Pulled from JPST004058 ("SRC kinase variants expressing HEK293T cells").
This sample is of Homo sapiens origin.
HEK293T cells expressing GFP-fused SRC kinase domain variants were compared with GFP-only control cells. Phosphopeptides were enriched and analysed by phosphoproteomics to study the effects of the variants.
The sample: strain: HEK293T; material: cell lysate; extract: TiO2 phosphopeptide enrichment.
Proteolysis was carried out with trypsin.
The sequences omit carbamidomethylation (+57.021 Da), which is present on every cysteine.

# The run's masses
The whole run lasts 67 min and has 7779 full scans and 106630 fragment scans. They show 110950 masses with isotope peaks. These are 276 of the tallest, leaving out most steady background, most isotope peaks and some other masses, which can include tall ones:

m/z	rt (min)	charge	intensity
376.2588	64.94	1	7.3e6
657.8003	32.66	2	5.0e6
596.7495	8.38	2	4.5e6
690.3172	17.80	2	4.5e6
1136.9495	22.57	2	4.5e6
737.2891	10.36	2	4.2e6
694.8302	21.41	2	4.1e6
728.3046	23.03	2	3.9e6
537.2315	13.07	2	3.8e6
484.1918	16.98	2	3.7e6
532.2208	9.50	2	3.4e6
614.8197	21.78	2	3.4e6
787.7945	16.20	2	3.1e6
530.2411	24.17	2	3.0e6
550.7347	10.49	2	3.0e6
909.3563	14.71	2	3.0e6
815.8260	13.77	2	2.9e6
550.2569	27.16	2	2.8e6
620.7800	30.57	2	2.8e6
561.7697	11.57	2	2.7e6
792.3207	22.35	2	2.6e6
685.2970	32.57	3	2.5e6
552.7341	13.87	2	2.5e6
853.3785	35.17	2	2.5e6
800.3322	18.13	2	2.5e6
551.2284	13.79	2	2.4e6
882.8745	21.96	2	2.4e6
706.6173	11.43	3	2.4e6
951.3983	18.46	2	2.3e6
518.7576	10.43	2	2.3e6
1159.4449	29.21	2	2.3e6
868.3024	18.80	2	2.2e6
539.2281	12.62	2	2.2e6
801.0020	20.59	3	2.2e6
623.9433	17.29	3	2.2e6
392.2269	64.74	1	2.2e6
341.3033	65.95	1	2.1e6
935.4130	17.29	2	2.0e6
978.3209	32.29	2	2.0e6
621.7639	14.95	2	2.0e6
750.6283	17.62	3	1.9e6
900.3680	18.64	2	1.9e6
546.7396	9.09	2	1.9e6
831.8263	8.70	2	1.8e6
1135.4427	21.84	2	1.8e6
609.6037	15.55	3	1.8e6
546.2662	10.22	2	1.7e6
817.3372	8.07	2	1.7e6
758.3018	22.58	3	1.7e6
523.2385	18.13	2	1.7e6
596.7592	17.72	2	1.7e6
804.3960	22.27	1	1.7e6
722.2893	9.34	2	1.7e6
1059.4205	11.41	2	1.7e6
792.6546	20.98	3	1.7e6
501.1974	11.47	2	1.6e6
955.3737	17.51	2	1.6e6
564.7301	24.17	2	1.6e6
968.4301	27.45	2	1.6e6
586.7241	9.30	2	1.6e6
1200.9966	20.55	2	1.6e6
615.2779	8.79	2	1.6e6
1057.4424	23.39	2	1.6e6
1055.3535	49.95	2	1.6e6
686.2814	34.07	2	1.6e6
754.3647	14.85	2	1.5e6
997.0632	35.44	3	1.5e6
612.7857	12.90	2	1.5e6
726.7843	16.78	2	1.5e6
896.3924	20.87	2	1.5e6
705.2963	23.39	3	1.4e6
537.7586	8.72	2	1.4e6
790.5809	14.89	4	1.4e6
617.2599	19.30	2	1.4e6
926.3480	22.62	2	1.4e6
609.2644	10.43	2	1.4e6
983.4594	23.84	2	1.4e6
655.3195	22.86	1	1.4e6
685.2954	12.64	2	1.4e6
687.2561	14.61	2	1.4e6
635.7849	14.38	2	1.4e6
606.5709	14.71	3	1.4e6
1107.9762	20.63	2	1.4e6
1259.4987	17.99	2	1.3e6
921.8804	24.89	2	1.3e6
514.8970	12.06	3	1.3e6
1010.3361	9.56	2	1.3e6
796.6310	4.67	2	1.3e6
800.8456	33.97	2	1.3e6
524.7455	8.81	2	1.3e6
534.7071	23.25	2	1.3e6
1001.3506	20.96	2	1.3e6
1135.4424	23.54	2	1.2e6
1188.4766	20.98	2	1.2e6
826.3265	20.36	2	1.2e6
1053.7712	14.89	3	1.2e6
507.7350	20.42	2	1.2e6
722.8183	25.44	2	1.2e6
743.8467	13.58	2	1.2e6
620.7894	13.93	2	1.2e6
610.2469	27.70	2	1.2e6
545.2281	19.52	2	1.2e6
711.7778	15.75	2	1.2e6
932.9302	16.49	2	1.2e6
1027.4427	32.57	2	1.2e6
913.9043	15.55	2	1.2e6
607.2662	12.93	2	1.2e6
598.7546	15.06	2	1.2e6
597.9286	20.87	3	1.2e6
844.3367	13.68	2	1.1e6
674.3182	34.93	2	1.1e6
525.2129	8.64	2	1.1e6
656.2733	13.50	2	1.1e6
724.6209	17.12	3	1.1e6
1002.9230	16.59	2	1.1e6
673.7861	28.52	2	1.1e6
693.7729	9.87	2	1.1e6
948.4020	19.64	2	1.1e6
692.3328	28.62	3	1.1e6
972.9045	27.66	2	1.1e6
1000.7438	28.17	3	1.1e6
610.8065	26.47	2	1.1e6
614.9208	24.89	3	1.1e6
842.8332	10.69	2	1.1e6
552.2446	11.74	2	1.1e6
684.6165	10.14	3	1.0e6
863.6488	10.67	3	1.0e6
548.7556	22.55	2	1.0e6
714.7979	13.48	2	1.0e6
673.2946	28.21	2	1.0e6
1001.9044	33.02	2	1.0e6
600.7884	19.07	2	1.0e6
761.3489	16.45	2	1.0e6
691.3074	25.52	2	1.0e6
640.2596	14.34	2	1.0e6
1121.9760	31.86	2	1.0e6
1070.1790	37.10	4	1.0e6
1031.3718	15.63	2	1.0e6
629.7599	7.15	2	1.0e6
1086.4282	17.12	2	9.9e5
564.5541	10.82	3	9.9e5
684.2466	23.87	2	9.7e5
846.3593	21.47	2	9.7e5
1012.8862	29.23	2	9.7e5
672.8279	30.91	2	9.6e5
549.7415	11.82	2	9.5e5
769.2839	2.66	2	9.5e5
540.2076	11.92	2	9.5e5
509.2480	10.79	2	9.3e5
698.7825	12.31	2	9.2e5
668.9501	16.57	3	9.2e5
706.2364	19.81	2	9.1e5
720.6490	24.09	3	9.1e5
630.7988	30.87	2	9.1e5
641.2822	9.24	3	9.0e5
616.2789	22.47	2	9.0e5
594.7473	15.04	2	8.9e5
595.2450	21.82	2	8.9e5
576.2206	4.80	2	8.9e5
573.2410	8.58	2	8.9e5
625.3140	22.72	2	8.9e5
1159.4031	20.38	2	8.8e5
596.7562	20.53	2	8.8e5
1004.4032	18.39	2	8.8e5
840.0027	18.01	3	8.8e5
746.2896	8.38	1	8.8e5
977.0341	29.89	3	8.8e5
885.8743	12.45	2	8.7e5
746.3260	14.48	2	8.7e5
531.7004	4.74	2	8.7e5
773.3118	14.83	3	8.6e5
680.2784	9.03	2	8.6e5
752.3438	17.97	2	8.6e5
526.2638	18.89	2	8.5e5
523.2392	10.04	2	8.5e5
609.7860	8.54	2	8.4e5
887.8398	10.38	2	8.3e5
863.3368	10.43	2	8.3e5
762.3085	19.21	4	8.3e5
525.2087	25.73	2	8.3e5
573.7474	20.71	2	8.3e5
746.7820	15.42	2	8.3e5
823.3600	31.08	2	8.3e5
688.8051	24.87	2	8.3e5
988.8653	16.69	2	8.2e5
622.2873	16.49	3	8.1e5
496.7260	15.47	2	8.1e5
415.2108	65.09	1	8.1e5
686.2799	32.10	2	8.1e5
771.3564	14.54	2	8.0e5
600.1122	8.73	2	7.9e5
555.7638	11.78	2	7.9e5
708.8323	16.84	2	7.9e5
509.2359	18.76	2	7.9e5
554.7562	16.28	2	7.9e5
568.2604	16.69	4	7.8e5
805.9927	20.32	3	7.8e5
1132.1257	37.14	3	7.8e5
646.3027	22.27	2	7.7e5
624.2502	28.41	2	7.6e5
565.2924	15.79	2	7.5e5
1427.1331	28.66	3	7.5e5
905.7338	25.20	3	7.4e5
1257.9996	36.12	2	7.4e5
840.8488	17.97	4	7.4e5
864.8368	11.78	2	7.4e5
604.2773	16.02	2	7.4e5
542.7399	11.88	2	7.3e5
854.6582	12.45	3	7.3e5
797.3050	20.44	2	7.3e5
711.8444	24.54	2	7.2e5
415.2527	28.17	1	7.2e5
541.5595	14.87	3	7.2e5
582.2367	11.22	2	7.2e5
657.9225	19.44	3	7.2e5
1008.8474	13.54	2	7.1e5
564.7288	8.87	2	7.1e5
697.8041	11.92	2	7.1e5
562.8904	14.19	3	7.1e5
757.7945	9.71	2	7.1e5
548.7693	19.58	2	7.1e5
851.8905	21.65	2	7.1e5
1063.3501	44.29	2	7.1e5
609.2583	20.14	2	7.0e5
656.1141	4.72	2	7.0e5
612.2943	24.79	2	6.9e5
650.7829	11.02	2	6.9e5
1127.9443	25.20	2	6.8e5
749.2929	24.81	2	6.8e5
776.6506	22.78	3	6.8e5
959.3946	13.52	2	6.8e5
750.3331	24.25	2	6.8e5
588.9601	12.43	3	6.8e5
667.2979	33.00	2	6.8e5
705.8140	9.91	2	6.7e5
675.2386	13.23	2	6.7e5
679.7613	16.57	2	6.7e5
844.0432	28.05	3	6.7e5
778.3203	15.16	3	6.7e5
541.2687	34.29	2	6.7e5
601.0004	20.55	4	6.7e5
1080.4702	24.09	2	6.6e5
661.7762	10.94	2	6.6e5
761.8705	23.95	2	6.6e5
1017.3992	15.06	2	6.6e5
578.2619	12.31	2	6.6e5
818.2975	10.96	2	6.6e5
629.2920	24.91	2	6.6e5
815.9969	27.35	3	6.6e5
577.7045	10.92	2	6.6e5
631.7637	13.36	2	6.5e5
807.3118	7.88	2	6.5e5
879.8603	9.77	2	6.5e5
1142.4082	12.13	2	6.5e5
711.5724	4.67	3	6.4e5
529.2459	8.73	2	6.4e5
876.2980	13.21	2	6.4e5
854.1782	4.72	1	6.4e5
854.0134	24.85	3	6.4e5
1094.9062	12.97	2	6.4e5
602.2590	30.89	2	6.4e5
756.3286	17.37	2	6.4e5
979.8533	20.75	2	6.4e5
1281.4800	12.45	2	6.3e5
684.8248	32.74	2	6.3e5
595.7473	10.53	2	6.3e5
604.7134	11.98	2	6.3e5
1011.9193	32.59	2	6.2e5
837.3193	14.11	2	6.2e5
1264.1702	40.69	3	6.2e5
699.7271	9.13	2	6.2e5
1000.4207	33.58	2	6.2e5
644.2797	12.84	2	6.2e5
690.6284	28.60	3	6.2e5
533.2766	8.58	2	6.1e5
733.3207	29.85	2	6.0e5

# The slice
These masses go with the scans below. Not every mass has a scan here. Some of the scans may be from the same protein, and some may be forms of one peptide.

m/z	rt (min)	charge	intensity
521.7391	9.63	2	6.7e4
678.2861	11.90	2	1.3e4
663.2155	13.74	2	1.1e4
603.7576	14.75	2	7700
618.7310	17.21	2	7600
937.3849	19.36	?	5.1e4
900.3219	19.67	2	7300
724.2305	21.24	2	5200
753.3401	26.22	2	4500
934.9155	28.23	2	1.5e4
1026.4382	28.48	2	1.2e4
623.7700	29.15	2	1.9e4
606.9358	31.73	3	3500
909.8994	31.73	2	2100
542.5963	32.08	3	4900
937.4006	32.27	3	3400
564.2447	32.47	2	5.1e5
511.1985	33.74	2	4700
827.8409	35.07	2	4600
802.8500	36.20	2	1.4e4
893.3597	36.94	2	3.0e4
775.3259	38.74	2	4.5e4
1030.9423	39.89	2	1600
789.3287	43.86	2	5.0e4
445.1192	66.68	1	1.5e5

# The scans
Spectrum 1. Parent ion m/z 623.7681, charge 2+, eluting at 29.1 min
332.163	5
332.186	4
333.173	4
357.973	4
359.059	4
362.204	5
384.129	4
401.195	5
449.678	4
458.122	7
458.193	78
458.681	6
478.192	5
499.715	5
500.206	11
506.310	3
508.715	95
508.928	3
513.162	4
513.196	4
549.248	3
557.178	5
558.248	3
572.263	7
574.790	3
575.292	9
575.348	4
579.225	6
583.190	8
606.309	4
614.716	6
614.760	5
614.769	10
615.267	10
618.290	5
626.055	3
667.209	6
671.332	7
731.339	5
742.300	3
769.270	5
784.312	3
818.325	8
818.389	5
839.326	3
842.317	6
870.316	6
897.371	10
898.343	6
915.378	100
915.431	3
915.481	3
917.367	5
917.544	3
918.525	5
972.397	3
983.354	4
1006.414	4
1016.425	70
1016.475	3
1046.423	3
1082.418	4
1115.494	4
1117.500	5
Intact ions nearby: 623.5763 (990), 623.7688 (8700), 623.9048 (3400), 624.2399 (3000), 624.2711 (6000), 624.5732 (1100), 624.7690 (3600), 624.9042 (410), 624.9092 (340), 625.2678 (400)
Match: MVTPY(+79.97)ANGWK
Assignment confidence: high
Alternatives: none
Peak labels:
575.29 y5
818.33 y6
915.38 y7
458.19 y7²⁺
1016.43 y8
508.72 y8²⁺
1115.49 y9
558.25 y9²⁺
332.16 b3
898.34 y7-NH3
449.68 y7-NH3²⁺
499.72 y8-H2O²⁺
500.21 y8-NH3²⁺
549.25 y9-H2O²⁺
1082.42 b9-H2O
614.77 precursor-H2O²⁺
583.19 int. PY(+79.97)ANG
769.27 int. PY(+79.97)ANGW
615.27 precursor-H2O²⁺+i

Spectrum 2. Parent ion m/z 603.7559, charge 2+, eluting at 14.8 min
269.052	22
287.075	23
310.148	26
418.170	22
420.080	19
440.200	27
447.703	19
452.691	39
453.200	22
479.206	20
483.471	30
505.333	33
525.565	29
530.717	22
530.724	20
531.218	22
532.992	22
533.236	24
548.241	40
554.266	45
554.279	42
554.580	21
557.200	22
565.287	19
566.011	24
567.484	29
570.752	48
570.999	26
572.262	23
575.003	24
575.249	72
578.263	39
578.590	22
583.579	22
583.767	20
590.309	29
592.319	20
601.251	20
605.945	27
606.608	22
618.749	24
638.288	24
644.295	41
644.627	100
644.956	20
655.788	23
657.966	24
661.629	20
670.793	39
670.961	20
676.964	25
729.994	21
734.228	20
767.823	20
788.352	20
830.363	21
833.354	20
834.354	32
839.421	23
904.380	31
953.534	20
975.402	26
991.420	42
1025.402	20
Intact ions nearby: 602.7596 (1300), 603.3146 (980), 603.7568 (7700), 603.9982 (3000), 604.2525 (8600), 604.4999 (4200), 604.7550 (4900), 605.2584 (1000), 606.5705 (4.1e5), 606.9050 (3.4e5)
Match: GASSAY(+79.97)LENSK
Assignment confidence: fairly high
Alternatives: GASSAYLENS(+79.97)K (very low)
Same sequence; the site is what is uncertain.
Peak labels, taking the likeliest candidate:
590.31 y5
833.35 y6
904.38 y7
452.69 y7²⁺
991.42 y8
575.25 y10²⁺
530.72 y9-H2O²⁺
531.22 y9-NH3²⁺

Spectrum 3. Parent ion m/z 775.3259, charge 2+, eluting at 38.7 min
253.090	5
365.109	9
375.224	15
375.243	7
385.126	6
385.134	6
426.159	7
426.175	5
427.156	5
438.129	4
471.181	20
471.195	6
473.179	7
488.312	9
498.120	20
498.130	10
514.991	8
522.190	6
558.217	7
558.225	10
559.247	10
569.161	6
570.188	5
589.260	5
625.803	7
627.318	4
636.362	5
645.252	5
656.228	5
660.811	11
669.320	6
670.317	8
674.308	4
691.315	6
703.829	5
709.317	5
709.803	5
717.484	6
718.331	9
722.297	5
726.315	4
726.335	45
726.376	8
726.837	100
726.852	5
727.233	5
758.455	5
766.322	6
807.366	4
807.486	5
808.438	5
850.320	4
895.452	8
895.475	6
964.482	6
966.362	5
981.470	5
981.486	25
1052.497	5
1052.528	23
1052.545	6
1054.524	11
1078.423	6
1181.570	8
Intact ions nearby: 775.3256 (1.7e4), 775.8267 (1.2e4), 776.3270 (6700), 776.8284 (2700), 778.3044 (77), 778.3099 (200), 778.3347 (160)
Match: NSS(+79.97)EASSGDFLDLK
Assignment confidence: low
Alternatives: NS(+79.97)SEASSGDFLDLK (low)
Same sequence; the site is what is uncertain.
Peak labels, taking the likeliest candidate:
375.22 y3
488.31 y4
981.49 y9
1052.53 y10
1181.57 y11
498.12 b4
569.16 b5
625.80 y12-H3PO4²⁺
669.32 y13-H3PO4²⁺
471.18 b5-H3PO4
558.22 b6-H3PO4
645.25 b7-H3PO4
726.34 precursor-H3PO4²⁺
766.32 precursor-H2O²⁺

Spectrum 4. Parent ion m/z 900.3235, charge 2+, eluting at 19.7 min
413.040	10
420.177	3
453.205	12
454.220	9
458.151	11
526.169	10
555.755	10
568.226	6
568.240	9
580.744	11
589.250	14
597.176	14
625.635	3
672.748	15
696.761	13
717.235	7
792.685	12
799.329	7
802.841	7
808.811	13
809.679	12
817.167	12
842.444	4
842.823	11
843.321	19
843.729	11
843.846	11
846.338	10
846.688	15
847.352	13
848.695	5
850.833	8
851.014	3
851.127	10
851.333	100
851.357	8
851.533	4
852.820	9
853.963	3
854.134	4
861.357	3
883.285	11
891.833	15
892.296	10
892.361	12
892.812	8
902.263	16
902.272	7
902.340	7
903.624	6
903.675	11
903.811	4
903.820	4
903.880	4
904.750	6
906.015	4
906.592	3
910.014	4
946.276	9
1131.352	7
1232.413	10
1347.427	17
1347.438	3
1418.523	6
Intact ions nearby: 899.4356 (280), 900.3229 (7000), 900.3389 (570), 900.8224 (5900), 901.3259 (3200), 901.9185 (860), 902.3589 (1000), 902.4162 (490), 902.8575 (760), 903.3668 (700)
Match: NVY(+79.97)SSS(+79.97)RYDDYDR
Assignment confidence: very low
Alternatives: NVY(+79.97)S(+79.97)SSRYDDYDR (very low); NVY(+79.97)SS(+79.97)SRYDDYDR (very low); NVY(+79.97)SSSRY(+79.97)DDYDR (very low)
Same sequence; the site is what is uncertain.
Peak labels, taking the likeliest candidate:
453.21 y3
568.24 y4
846.34 y6
1232.41 b9
1347.43 b10
526.17 b4-H2O
851.33 precursor-H3PO4²⁺

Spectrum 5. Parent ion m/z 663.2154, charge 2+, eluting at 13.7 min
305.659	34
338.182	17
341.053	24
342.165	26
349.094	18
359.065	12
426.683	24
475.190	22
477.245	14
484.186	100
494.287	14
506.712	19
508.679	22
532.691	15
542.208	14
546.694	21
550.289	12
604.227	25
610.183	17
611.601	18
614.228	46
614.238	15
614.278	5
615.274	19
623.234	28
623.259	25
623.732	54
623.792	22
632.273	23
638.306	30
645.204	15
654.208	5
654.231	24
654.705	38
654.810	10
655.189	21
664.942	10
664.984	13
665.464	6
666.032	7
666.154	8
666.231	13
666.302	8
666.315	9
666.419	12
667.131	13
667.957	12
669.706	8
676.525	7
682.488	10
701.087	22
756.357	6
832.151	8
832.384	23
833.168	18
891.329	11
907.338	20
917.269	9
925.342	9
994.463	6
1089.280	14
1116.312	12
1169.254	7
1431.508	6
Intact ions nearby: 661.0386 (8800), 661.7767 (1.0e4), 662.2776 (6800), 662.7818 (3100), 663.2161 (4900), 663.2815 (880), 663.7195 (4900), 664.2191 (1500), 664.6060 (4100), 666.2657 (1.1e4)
Match: Y(+79.97)DDY(+79.97)DRYR
Assignment confidence: fairly high
Alternatives: none
Peak labels:
338.18 y2
494.29 y3
484.19 y6²⁺
359.07 b2
832.15 b5
475.19 y6-H2O²⁺
532.69 y7-H2O²⁺
341.05 b2-H2O
614.23 precursor-H3PO4²⁺
654.21 precursor-H2O²⁺
654.71 precursor-NH3²⁺

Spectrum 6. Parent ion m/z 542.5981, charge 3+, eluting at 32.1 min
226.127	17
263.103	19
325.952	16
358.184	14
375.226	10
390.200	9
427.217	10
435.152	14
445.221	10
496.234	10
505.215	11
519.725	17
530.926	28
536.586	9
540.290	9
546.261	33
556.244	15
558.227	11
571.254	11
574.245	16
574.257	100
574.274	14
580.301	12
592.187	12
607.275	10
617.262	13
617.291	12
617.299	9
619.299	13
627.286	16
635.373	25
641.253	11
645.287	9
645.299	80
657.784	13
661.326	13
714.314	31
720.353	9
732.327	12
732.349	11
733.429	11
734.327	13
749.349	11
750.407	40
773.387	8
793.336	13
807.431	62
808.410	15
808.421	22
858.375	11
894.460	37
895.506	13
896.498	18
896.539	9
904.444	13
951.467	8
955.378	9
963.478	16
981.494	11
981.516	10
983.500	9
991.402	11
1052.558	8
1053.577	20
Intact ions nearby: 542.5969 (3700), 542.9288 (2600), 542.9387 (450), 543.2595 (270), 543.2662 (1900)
Match: RNSSEASSGDFLDLK
Assignment confidence: high
Alternatives: none
Peak labels:
375.23 y3
635.37 y5
750.41 y6
807.43 y7
894.46 y8
981.49 y9
358.18 b3
445.22 b4
574.26 b5
645.30 b6
732.33 b7
991.40 b10
963.48 y9-H2O
556.24 b5-H2O
627.29 b6-H2O
714.31 b7-H2O
858.38 b9-H2O
546.26 a5
617.30 a6
536.59 precursor-H2O³⁺
263.10 int. DF

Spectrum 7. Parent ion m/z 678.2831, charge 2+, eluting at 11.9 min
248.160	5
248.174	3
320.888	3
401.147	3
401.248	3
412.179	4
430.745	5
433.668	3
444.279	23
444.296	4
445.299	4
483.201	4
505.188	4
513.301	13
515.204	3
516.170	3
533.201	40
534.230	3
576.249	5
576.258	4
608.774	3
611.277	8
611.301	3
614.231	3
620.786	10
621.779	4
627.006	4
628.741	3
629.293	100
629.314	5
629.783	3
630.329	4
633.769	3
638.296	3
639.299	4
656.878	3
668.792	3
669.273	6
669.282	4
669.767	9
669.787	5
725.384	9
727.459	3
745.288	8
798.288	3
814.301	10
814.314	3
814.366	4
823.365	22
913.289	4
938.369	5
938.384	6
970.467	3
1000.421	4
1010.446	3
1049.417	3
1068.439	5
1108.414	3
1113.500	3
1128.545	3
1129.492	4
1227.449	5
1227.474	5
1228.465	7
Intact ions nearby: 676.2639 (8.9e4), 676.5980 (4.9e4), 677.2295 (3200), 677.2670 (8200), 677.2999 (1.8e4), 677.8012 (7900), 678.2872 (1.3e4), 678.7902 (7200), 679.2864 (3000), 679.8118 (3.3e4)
Match: KCEDPDS(+79.97)PVTK
Assignment confidence: high
Alternatives: none
Peak labels:
248.16 y2
444.28 y4
611.28 y5
823.37 y7
412.18 y7²⁺
938.38 y8
1227.45 y10
614.23 y10²⁺
533.20 b4
745.29 b6
513.30 y5-H3PO4
725.38 y7-H3PO4
1049.42 y9-H2O
1129.49 y10-H3PO4
401.15 b3-NH3
516.17 b4-NH3
814.30 b7-H3PO4
629.29 precursor-H3PO4²⁺
669.27 precursor-H2O²⁺
669.77 precursor-NH3²⁺

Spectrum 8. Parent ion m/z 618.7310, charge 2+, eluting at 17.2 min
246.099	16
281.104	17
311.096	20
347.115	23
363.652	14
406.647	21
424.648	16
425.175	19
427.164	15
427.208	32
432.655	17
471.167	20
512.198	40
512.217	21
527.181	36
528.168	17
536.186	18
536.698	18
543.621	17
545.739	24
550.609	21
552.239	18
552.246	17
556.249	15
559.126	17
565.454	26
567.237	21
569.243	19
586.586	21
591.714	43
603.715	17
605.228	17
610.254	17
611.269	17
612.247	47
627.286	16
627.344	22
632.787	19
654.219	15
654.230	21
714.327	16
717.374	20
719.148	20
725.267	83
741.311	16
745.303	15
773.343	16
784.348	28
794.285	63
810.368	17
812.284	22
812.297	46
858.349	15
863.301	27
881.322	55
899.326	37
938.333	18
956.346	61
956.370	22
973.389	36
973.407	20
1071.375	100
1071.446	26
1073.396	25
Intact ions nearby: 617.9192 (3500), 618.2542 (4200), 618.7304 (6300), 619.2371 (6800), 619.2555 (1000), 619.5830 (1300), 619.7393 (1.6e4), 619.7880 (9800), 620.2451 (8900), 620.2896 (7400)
Match: RNSS(+79.97)EASSGDF
Assignment confidence: low
Alternatives: RNS(+79.97)SEASSGDF (low)
Same sequence; the site is what is uncertain.
Peak labels, taking the likeliest candidate:
425.18 y4
512.20 y5
654.22 b5
725.27 b6
812.30 b7
406.65 b7²⁺
899.33 b8
956.35 b9
1071.38 b10
536.19 b10²⁺
427.21 b4-H3PO4
556.25 b5-H3PO4
627.29 b6-H3PO4
714.33 b7-H3PO4
794.29 b7-H2O
881.32 b8-H2O
938.33 b9-H2O
973.39 b10-H3PO4
527.18 b10-H2O²⁺

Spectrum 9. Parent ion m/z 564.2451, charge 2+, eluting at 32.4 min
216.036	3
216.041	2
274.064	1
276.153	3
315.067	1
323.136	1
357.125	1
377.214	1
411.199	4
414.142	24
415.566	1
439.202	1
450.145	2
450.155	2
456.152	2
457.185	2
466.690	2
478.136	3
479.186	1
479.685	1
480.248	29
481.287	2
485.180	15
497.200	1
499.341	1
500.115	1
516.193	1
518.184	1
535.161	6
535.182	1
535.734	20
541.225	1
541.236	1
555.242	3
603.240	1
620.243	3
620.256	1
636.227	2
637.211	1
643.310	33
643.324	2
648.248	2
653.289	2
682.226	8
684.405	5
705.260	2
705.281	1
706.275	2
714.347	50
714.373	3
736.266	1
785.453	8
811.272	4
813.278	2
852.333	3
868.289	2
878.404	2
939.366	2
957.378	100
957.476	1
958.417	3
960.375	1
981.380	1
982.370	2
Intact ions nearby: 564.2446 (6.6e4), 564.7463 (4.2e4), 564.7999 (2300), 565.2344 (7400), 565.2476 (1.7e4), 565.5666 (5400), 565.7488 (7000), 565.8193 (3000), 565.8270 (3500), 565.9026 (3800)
Match: GIY(+79.97)AYGFEK
Assignment confidence: high
Alternatives: none
Peak labels:
276.15 y2
480.25 y4
643.31 y5
714.35 y6
957.38 y7
535.73 y8²⁺
414.14 b3
485.18 b4
648.25 b5
705.26 b6
852.33 b7
981.38 b8
939.37 y7-H2O
457.19 a4
555.24 precursor-H2O²⁺
478.14 int. Y(+79.97)AY
497.20 int. YGFE
535.16 int. Y(+79.97)AYG
216.04 imm. Y(ph)

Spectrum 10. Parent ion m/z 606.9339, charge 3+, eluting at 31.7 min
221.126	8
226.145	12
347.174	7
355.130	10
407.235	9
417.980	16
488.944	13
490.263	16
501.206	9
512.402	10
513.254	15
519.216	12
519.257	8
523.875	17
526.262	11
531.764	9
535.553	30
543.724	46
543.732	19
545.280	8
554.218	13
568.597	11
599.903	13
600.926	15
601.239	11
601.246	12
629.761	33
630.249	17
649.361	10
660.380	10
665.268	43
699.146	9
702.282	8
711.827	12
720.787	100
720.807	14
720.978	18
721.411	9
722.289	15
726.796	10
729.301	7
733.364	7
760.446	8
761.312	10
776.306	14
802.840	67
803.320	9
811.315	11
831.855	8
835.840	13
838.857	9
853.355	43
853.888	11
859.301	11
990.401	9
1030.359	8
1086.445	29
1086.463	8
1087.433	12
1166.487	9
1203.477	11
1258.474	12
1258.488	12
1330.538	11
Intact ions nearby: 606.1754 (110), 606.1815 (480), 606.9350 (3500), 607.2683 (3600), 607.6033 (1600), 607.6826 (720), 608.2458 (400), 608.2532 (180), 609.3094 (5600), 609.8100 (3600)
Match: LTFQAGDPY(+79.97)Y(+79.97)ISKR
Assignment confidence: high
Alternatives: none
Peak labels:
1086.45 y7
543.72 y7²⁺
601.24 y8²⁺
1258.49 y9
665.27 y10²⁺
729.30 y11²⁺
802.84 y12²⁺
535.55 y12³⁺
853.36 y13²⁺
490.26 b4
733.36 b7
720.79 y11-NH3²⁺
600.93 precursor-H2O³⁺
347.17 int. FQA
699.15 int. DPY(+79.97)Y(+79.97)

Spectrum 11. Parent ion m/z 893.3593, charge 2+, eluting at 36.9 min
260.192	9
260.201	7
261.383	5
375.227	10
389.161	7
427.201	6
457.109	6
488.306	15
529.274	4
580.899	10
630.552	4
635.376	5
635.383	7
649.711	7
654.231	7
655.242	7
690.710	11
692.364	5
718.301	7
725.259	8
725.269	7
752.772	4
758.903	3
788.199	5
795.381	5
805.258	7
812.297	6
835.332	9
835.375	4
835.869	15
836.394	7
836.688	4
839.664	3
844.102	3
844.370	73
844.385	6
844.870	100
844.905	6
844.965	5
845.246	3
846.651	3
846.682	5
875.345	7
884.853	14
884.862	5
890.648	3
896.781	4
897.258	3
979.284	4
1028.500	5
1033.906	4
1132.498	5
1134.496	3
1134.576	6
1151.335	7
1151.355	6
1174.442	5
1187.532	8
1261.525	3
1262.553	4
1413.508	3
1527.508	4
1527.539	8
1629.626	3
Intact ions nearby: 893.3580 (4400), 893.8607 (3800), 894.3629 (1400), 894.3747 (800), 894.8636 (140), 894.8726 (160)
Against scan 6, this peptide measures about 159.93 Da heavier. The peaks in common include that scan's y3 and y5. Moved by the same mass: scan 6's b10 to 1151.34.
Match: RNSS(+79.97)EASS(+79.97)GDFLDLK
Assignment confidence: low
Alternatives: RNS(+79.97)SEASS(+79.97)GDFLDLK (low)
Same sequence; the site is what is uncertain.
Peak labels, taking the likeliest candidate:
260.20 y2
375.23 y3
488.31 y4
635.38 y5
1132.50 y10
1261.53 y11
1629.63 y14
654.23 b5
725.26 b6
812.30 b7
979.28 b8
1151.34 b10
649.71 b11²⁺
427.20 b4-H3PO4
844.37 precursor-H3PO4²⁺
884.85 precursor-NH3²⁺
844.87 precursor-H3PO4²⁺+i

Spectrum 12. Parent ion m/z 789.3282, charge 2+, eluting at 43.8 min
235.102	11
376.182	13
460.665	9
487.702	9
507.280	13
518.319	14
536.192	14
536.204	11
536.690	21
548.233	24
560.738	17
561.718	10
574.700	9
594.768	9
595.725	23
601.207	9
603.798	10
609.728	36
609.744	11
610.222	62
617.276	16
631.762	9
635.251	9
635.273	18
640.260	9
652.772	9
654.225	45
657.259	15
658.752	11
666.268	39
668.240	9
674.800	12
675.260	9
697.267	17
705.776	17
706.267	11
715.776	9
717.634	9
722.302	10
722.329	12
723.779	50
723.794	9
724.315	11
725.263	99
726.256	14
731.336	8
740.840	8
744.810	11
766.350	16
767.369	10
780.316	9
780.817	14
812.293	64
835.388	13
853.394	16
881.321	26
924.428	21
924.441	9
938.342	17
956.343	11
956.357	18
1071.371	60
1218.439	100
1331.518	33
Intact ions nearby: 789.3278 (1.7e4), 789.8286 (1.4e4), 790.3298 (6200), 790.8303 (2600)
Match: RNS(+79.97)SEASSGDFLDL
Assignment confidence: low
Alternatives: RNSS(+79.97)EASSGDFLDL (low)
Same sequence; the site is what is uncertain.
Peak labels, taking the likeliest candidate:
507.28 y4
766.35 y7
853.39 y8
924.43 y9
654.23 b5
725.26 b6
812.29 b7
956.34 b9
1071.37 b10
536.19 b10²⁺
1218.44 b11
609.73 b11²⁺
1331.52 b12
666.27 b12²⁺
723.78 b13²⁺
835.39 y8-H2O
881.32 b8-H2O
938.34 b9-H2O
560.74 b11-H3PO4²⁺
601.21 b11-NH3²⁺
617.28 b12-H3PO4²⁺
657.26 b12-H2O²⁺
674.80 b13-H3PO4²⁺
697.27 a6
780.32 precursor-H2O²⁺
780.82 precursor-NH3²⁺

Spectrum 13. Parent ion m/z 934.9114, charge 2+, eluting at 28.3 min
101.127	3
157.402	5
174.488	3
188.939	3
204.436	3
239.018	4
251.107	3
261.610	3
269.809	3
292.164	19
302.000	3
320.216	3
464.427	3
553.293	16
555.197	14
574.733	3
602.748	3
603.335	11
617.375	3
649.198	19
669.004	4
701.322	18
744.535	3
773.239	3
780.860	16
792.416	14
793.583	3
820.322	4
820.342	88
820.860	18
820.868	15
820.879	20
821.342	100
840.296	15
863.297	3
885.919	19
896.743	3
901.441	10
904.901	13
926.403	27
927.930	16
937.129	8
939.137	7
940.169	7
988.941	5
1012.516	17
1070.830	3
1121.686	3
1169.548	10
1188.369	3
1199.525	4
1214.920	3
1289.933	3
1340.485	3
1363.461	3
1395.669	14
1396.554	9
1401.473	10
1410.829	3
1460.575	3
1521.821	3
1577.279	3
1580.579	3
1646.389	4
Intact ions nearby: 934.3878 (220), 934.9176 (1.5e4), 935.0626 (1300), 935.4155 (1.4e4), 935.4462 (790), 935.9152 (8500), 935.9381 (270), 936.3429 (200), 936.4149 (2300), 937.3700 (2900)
Match: TKPPEGY(+79.97)DTVTLY(+79.97)PK
Assignment confidence: fairly high
Alternatives: none
Peak labels:
701.32 y5
901.44 y7
820.34 y13²⁺
553.29 b5
885.92 precursor-H3PO4²⁺
926.40 precursor-NH3²⁺

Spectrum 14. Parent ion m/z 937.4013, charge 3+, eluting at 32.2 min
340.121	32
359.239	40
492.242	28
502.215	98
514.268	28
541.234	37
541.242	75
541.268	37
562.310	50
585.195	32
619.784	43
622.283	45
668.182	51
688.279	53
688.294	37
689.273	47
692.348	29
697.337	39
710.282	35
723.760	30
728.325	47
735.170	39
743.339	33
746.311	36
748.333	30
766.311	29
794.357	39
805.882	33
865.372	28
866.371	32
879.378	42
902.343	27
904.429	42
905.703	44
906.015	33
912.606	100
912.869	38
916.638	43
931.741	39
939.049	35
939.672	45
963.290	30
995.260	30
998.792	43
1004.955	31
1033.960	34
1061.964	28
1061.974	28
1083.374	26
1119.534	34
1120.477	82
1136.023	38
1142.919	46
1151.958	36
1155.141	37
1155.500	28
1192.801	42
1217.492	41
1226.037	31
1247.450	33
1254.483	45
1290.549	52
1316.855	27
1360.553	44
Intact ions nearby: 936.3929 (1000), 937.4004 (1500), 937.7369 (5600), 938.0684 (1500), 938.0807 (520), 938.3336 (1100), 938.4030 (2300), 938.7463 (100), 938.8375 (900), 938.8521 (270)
Match: TEEAAADGGGGMQNEPLTPGY(+79.97)HGFPAR
Assignment confidence: low
Alternatives: none
Peak labels:
541.23 y9²⁺
1004.96 y18²⁺
1061.96 y20²⁺
1226.04 y24²⁺
1290.55 y25²⁺
502.22 b5
688.28 b7
1151.96 b23-H2O²⁺

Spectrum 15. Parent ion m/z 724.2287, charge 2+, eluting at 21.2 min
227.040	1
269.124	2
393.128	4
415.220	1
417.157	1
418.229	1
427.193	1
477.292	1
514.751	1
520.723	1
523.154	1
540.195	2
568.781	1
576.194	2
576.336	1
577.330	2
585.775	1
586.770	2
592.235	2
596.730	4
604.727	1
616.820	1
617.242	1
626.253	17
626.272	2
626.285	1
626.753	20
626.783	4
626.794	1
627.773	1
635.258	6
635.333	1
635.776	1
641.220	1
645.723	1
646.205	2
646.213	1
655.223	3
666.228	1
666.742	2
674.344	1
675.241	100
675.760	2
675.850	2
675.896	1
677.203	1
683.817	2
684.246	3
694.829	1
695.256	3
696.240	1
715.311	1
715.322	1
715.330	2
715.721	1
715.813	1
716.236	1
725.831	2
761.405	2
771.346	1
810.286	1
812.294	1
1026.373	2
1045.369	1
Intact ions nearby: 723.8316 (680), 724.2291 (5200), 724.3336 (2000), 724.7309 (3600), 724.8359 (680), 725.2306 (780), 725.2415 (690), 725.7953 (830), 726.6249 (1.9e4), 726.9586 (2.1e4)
Match: S(+79.97)RS(+79.97)FDY(+79.97)NYR
Assignment confidence: medium
Alternatives: S(+79.97)RS(+79.97)FDYNY(+79.97)R (very low)
Same sequence; the site is what is uncertain.
Peak labels, taking the likeliest candidate:
695.26 y4
810.29 y5
1026.37 y7-H3PO4
393.13 b3-H3PO4
540.20 b4-H3PO4
655.22 b5-H3PO4
675.24 precursor-H3PO4²⁺
715.72 precursor-NH3²⁺

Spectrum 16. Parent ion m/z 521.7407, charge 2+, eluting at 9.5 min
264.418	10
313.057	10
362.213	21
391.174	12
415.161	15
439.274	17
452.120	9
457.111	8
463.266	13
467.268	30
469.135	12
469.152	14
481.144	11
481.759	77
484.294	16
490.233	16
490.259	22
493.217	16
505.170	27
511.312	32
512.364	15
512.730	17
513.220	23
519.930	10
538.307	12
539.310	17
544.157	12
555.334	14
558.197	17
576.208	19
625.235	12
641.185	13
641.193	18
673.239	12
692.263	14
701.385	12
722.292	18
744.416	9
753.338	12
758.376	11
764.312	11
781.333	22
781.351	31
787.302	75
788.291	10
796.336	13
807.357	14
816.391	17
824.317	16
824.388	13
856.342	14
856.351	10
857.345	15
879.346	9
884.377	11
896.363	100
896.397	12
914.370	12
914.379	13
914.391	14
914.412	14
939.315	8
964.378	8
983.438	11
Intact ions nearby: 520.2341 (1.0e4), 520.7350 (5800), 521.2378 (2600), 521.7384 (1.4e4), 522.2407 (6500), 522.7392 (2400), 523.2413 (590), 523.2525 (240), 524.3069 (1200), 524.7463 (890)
Match: RVPNAY(+79.97)DK
Assignment confidence: high
Alternatives: none
Peak labels:
505.17 y3
576.21 y4
787.30 y6
467.27 b4
538.31 b5
781.33 b6
391.17 b6²⁺
896.36 b7
558.20 y4-H2O
764.31 b6-NH3
879.35 b7-NH3
439.27 a4
753.34 a6
512.73 precursor-H2O²⁺
513.22 precursor-NH3²⁺
641.19 int. PNAY(+79.97)D

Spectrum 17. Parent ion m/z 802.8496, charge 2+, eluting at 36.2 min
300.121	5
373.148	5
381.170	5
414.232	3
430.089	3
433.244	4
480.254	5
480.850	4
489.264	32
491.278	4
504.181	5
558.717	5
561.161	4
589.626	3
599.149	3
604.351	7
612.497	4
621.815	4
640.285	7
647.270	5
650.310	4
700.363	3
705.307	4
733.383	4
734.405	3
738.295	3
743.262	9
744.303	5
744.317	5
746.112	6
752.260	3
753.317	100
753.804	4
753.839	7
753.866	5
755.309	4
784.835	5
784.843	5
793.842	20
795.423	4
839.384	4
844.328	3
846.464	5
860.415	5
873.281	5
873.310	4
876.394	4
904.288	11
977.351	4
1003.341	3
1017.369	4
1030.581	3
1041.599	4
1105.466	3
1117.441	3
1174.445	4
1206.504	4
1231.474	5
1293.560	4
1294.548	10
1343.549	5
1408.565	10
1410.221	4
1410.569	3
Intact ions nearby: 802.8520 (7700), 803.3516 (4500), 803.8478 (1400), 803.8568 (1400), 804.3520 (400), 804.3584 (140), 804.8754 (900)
Match: VPDSTY(+79.97)EMIGGLDK
Assignment confidence: high
Alternatives: none
Peak labels:
489.26 y5
733.38 y7
1105.47 y9
1206.50 y10
647.27 y11²⁺
1408.57 y12
753.32 y13²⁺
743.26 b6
1003.34 b8
1343.55 b12
414.23 y4-H2O
744.30 y13-H2O²⁺
381.17 b4-H2O
753.87 precursor-H3PO4²⁺
793.84 precursor-H2O²⁺

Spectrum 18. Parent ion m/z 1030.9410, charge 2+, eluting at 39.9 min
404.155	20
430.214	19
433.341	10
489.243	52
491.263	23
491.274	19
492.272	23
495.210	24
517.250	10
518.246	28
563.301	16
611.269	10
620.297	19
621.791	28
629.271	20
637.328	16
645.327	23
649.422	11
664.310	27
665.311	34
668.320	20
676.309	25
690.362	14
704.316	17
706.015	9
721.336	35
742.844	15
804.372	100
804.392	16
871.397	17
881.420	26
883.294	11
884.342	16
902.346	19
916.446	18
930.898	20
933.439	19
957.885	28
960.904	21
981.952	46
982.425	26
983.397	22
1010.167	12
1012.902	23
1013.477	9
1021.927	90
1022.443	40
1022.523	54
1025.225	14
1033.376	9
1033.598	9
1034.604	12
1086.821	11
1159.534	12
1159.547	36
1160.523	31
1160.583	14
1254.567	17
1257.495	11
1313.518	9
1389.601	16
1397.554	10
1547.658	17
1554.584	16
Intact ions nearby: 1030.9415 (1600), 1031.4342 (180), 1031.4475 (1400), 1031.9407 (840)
Match: MASNIFGT(+79.97)PEENQASWAK
Assignment confidence: high
Alternatives: none
Peak labels:
491.26 y4
690.36 y6
804.39 y7
933.44 y8
1159.53 y10
1397.55 y12
404.16 b4
517.25 b5
664.31 b6
721.34 b7
902.35 b8
1257.50 b11
621.79 y11-H3PO4²⁺
916.45 y17-H3PO4²⁺
704.32 b7-NH3
804.37 b8-H3PO4
884.34 b8-H2O
981.95 precursor-H3PO4²⁺
1021.93 precursor-H2O²⁺
1022.44 precursor-NH3²⁺

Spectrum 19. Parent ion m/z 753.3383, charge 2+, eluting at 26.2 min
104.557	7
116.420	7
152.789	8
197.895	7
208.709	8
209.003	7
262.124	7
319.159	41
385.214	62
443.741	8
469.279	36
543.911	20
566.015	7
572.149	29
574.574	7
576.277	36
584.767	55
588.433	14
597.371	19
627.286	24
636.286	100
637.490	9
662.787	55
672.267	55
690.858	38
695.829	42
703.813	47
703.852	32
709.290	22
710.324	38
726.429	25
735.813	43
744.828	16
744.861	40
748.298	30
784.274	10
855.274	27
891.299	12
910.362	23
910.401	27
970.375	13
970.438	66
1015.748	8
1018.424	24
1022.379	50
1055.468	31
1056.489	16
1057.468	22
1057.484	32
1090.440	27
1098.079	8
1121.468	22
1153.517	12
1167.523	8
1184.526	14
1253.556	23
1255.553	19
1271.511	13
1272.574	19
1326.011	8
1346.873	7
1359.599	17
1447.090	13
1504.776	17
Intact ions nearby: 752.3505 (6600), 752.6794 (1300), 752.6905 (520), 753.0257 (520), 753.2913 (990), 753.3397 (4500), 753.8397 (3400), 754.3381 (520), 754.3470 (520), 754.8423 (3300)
Match: SFSQSY(+79.97)ELVTHK
Assignment confidence: high
Alternatives: none
Peak labels:
385.21 y3
597.37 y5
1056.49 y8
1184.53 y9
636.29 y10²⁺
1022.38 b8
1121.47 b9
1167.52 y9-NH3
1253.56 y10-H2O
627.29 y10-H2O²⁺
891.30 b7-H2O
744.83 precursor-NH3²⁺

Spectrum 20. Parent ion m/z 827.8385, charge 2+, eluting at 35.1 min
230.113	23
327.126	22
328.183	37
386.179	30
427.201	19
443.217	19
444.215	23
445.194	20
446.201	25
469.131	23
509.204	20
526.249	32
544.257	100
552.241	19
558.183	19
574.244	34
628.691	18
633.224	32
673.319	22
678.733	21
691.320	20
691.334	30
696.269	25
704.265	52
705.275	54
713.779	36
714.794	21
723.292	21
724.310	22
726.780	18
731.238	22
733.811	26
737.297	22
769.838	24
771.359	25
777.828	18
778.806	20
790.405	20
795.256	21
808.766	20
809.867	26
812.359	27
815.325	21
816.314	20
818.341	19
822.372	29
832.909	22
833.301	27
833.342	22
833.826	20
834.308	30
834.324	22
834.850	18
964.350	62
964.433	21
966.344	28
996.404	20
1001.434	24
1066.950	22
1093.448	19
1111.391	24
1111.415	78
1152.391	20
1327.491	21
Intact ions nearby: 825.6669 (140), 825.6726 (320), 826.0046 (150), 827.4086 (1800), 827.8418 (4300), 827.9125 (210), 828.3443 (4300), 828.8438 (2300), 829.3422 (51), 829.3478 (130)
Match: VEVDTFMEAY(+79.97)DQK
Assignment confidence: high
Alternatives: none
Peak labels:
633.22 y4
704.27 y5
833.30 y6
964.35 y7
1111.42 y8
1327.49 y10
713.78 y11²⁺
328.18 b3
443.22 b4
544.26 b5
691.33 b6
822.37 b7
705.28 y11-NH3²⁺
526.25 b5-H2O
673.32 b6-H2O
445.19 int. EVDT
509.20 int. TFME

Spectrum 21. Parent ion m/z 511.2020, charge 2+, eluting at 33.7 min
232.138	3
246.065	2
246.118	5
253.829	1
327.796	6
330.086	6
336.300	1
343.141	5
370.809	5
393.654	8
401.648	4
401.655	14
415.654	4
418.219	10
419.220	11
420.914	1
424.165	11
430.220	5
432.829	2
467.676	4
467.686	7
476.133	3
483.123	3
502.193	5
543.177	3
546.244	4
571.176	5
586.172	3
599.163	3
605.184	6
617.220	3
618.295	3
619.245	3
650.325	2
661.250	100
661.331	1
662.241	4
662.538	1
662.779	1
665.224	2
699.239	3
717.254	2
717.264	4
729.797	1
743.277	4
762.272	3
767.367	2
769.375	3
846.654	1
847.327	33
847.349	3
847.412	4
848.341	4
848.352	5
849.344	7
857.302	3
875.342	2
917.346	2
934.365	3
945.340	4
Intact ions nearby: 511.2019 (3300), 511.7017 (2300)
Match: SSWY(+79.97)WGR
Assignment confidence: high
Alternatives: none
Peak labels:
232.14 y2
418.22 y3
661.25 y4
847.33 y5
424.17 y5²⁺
934.37 y6
467.69 y6²⁺
415.65 y5-NH3²⁺
917.35 y6-NH3
343.14 b3-H2O
586.17 b4-H2O
502.19 precursor-H2O²⁺

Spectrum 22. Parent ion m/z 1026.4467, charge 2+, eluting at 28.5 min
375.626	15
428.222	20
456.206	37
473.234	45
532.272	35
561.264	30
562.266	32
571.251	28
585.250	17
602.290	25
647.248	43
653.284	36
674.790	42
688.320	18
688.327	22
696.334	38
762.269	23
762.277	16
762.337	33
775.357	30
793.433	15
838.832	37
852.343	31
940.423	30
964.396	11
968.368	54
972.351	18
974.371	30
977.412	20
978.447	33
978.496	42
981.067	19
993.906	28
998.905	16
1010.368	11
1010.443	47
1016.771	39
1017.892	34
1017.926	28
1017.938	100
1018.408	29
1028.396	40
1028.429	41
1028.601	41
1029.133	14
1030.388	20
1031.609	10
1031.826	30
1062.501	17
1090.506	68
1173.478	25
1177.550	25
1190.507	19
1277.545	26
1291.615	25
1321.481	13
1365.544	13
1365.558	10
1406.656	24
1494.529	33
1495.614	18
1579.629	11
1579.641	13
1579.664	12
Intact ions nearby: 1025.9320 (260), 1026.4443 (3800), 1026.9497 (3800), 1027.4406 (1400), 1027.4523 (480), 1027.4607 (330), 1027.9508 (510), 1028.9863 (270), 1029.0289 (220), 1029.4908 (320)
Match: TGSNISGASSDISLDEQY(+79.97)K
Assignment confidence: high
Alternatives: none
Peak labels:
647.25 y4
762.27 y5
1190.51 y9
1277.55 y10
1579.64 y14
473.23 b5
688.33 b8
775.36 b9
977.41 b11
1090.51 b12
1177.55 b13
1173.48 y9-NH3
456.21 b5-NH3
1062.50 a12
1017.93 precursor-NH3²⁺

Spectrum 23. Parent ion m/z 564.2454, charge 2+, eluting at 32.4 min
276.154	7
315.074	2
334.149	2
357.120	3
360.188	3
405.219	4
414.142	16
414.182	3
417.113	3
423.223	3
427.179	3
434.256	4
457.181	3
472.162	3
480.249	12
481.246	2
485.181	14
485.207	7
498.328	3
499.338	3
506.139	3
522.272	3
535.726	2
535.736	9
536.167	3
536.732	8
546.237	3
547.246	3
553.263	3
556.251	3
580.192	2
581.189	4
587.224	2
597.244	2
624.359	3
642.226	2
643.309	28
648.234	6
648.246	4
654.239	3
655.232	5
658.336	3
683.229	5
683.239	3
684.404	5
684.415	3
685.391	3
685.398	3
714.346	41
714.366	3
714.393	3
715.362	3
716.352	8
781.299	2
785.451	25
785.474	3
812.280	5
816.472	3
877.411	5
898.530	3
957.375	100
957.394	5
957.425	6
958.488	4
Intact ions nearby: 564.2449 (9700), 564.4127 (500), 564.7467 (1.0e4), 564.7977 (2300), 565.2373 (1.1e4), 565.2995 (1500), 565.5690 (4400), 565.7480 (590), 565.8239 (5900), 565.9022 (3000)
The same precursor as scan 9 and at about the same time. Shared peaks include scan 9's b4, b5, y2, y4, y5, y6, y7 and y8²⁺.
Match: GIY(+79.97)AYGFEK
Assignment confidence: high
Alternatives: none
Peak labels:
276.15 y2
423.22 y3
480.25 y4
643.31 y5
714.35 y6
957.38 y7
535.74 y8²⁺
414.14 b3
485.18 b4
648.25 b5
405.22 y3-H2O
315.07 int. Y(+79.97)A
357.12 int. IY(+79.97)

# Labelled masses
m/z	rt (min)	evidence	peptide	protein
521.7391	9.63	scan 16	RVPNAY(+79.97)DK	CRK
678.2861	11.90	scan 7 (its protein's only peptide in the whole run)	KCEDPDS(+79.97)PVTK	ADAT1 (rests on one peptide)
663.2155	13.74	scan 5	Y(+79.97)DDY(+79.97)DRYR	SRSF10
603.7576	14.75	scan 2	GASSAY(+79.97)LENSK (site uncertain)	UBE3A
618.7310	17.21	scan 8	RNSS(+79.97)EASSGDF (site uncertain)	JPT1
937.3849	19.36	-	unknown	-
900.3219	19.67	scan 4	NVY(+79.97)SSS(+79.97)RYDDYDR (only a guess)	SRSF10, if the peptide is right
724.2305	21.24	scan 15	S(+79.97)RS(+79.97)FDY(+79.97)NYR (uncertain)	SRSF10, if the peptide is right
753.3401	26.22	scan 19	SFSQSY(+79.97)ELVTHK	ZNF544
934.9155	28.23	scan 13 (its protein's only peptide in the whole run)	TKPPEGY(+79.97)DTVTLY(+79.97)PK	PDLIM3 (rests on one peptide)
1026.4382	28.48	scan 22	TGSNISGASSDISLDEQY(+79.97)K	OSBP
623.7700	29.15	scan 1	MVTPY(+79.97)ANGWK	RBFOX2 (or a close relative)
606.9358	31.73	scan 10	LTFQAGDPY(+79.97)Y(+79.97)ISKR	DNMT3A
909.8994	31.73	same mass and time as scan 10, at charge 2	LTFQAGDPY(+79.97)Y(+79.97)ISKR	DNMT3A
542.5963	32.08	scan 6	RNSSEASSGDFLDLK	JPT1
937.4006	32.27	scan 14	TEEAAADGGGGMQNEPLTPGY(+79.97)HGFPAR (uncertain)	RBFOX2, if the peptide is right
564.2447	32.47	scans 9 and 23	GIY(+79.97)AYGFEK	EIF4A1 (or a close relative)
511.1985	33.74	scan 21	SSWY(+79.97)WGR	CRK
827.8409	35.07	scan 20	VEVDTFMEAY(+79.97)DQK	RRP7A
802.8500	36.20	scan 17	VPDSTY(+79.97)EMIGGLDK	PSMC5
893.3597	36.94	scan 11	RNSS(+79.97)EASS(+79.97)GDFLDLK (site uncertain)	JPT1
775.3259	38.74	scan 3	NSS(+79.97)EASSGDFLDLK (site uncertain)	JPT1
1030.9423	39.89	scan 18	MASNIFGT(+79.97)PEENQASWAK	JPT1
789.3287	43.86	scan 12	RNS(+79.97)SEASSGDFLDL (site uncertain)	JPT1
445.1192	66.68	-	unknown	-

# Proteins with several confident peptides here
- Scans 3, 6, 8, 11, 12 and 18: 5 peptides of Jupiter microtubule associated homolog 1 (JPT1, Q9UK76). These scans cover residues 47-64 and 85-99 of its 154 residues.
- Scans 16 and 21: 2 peptides of Adapter molecule crk (CRK, P46108). These scans cover residues 11-17 and 246-253 of its 304 residues.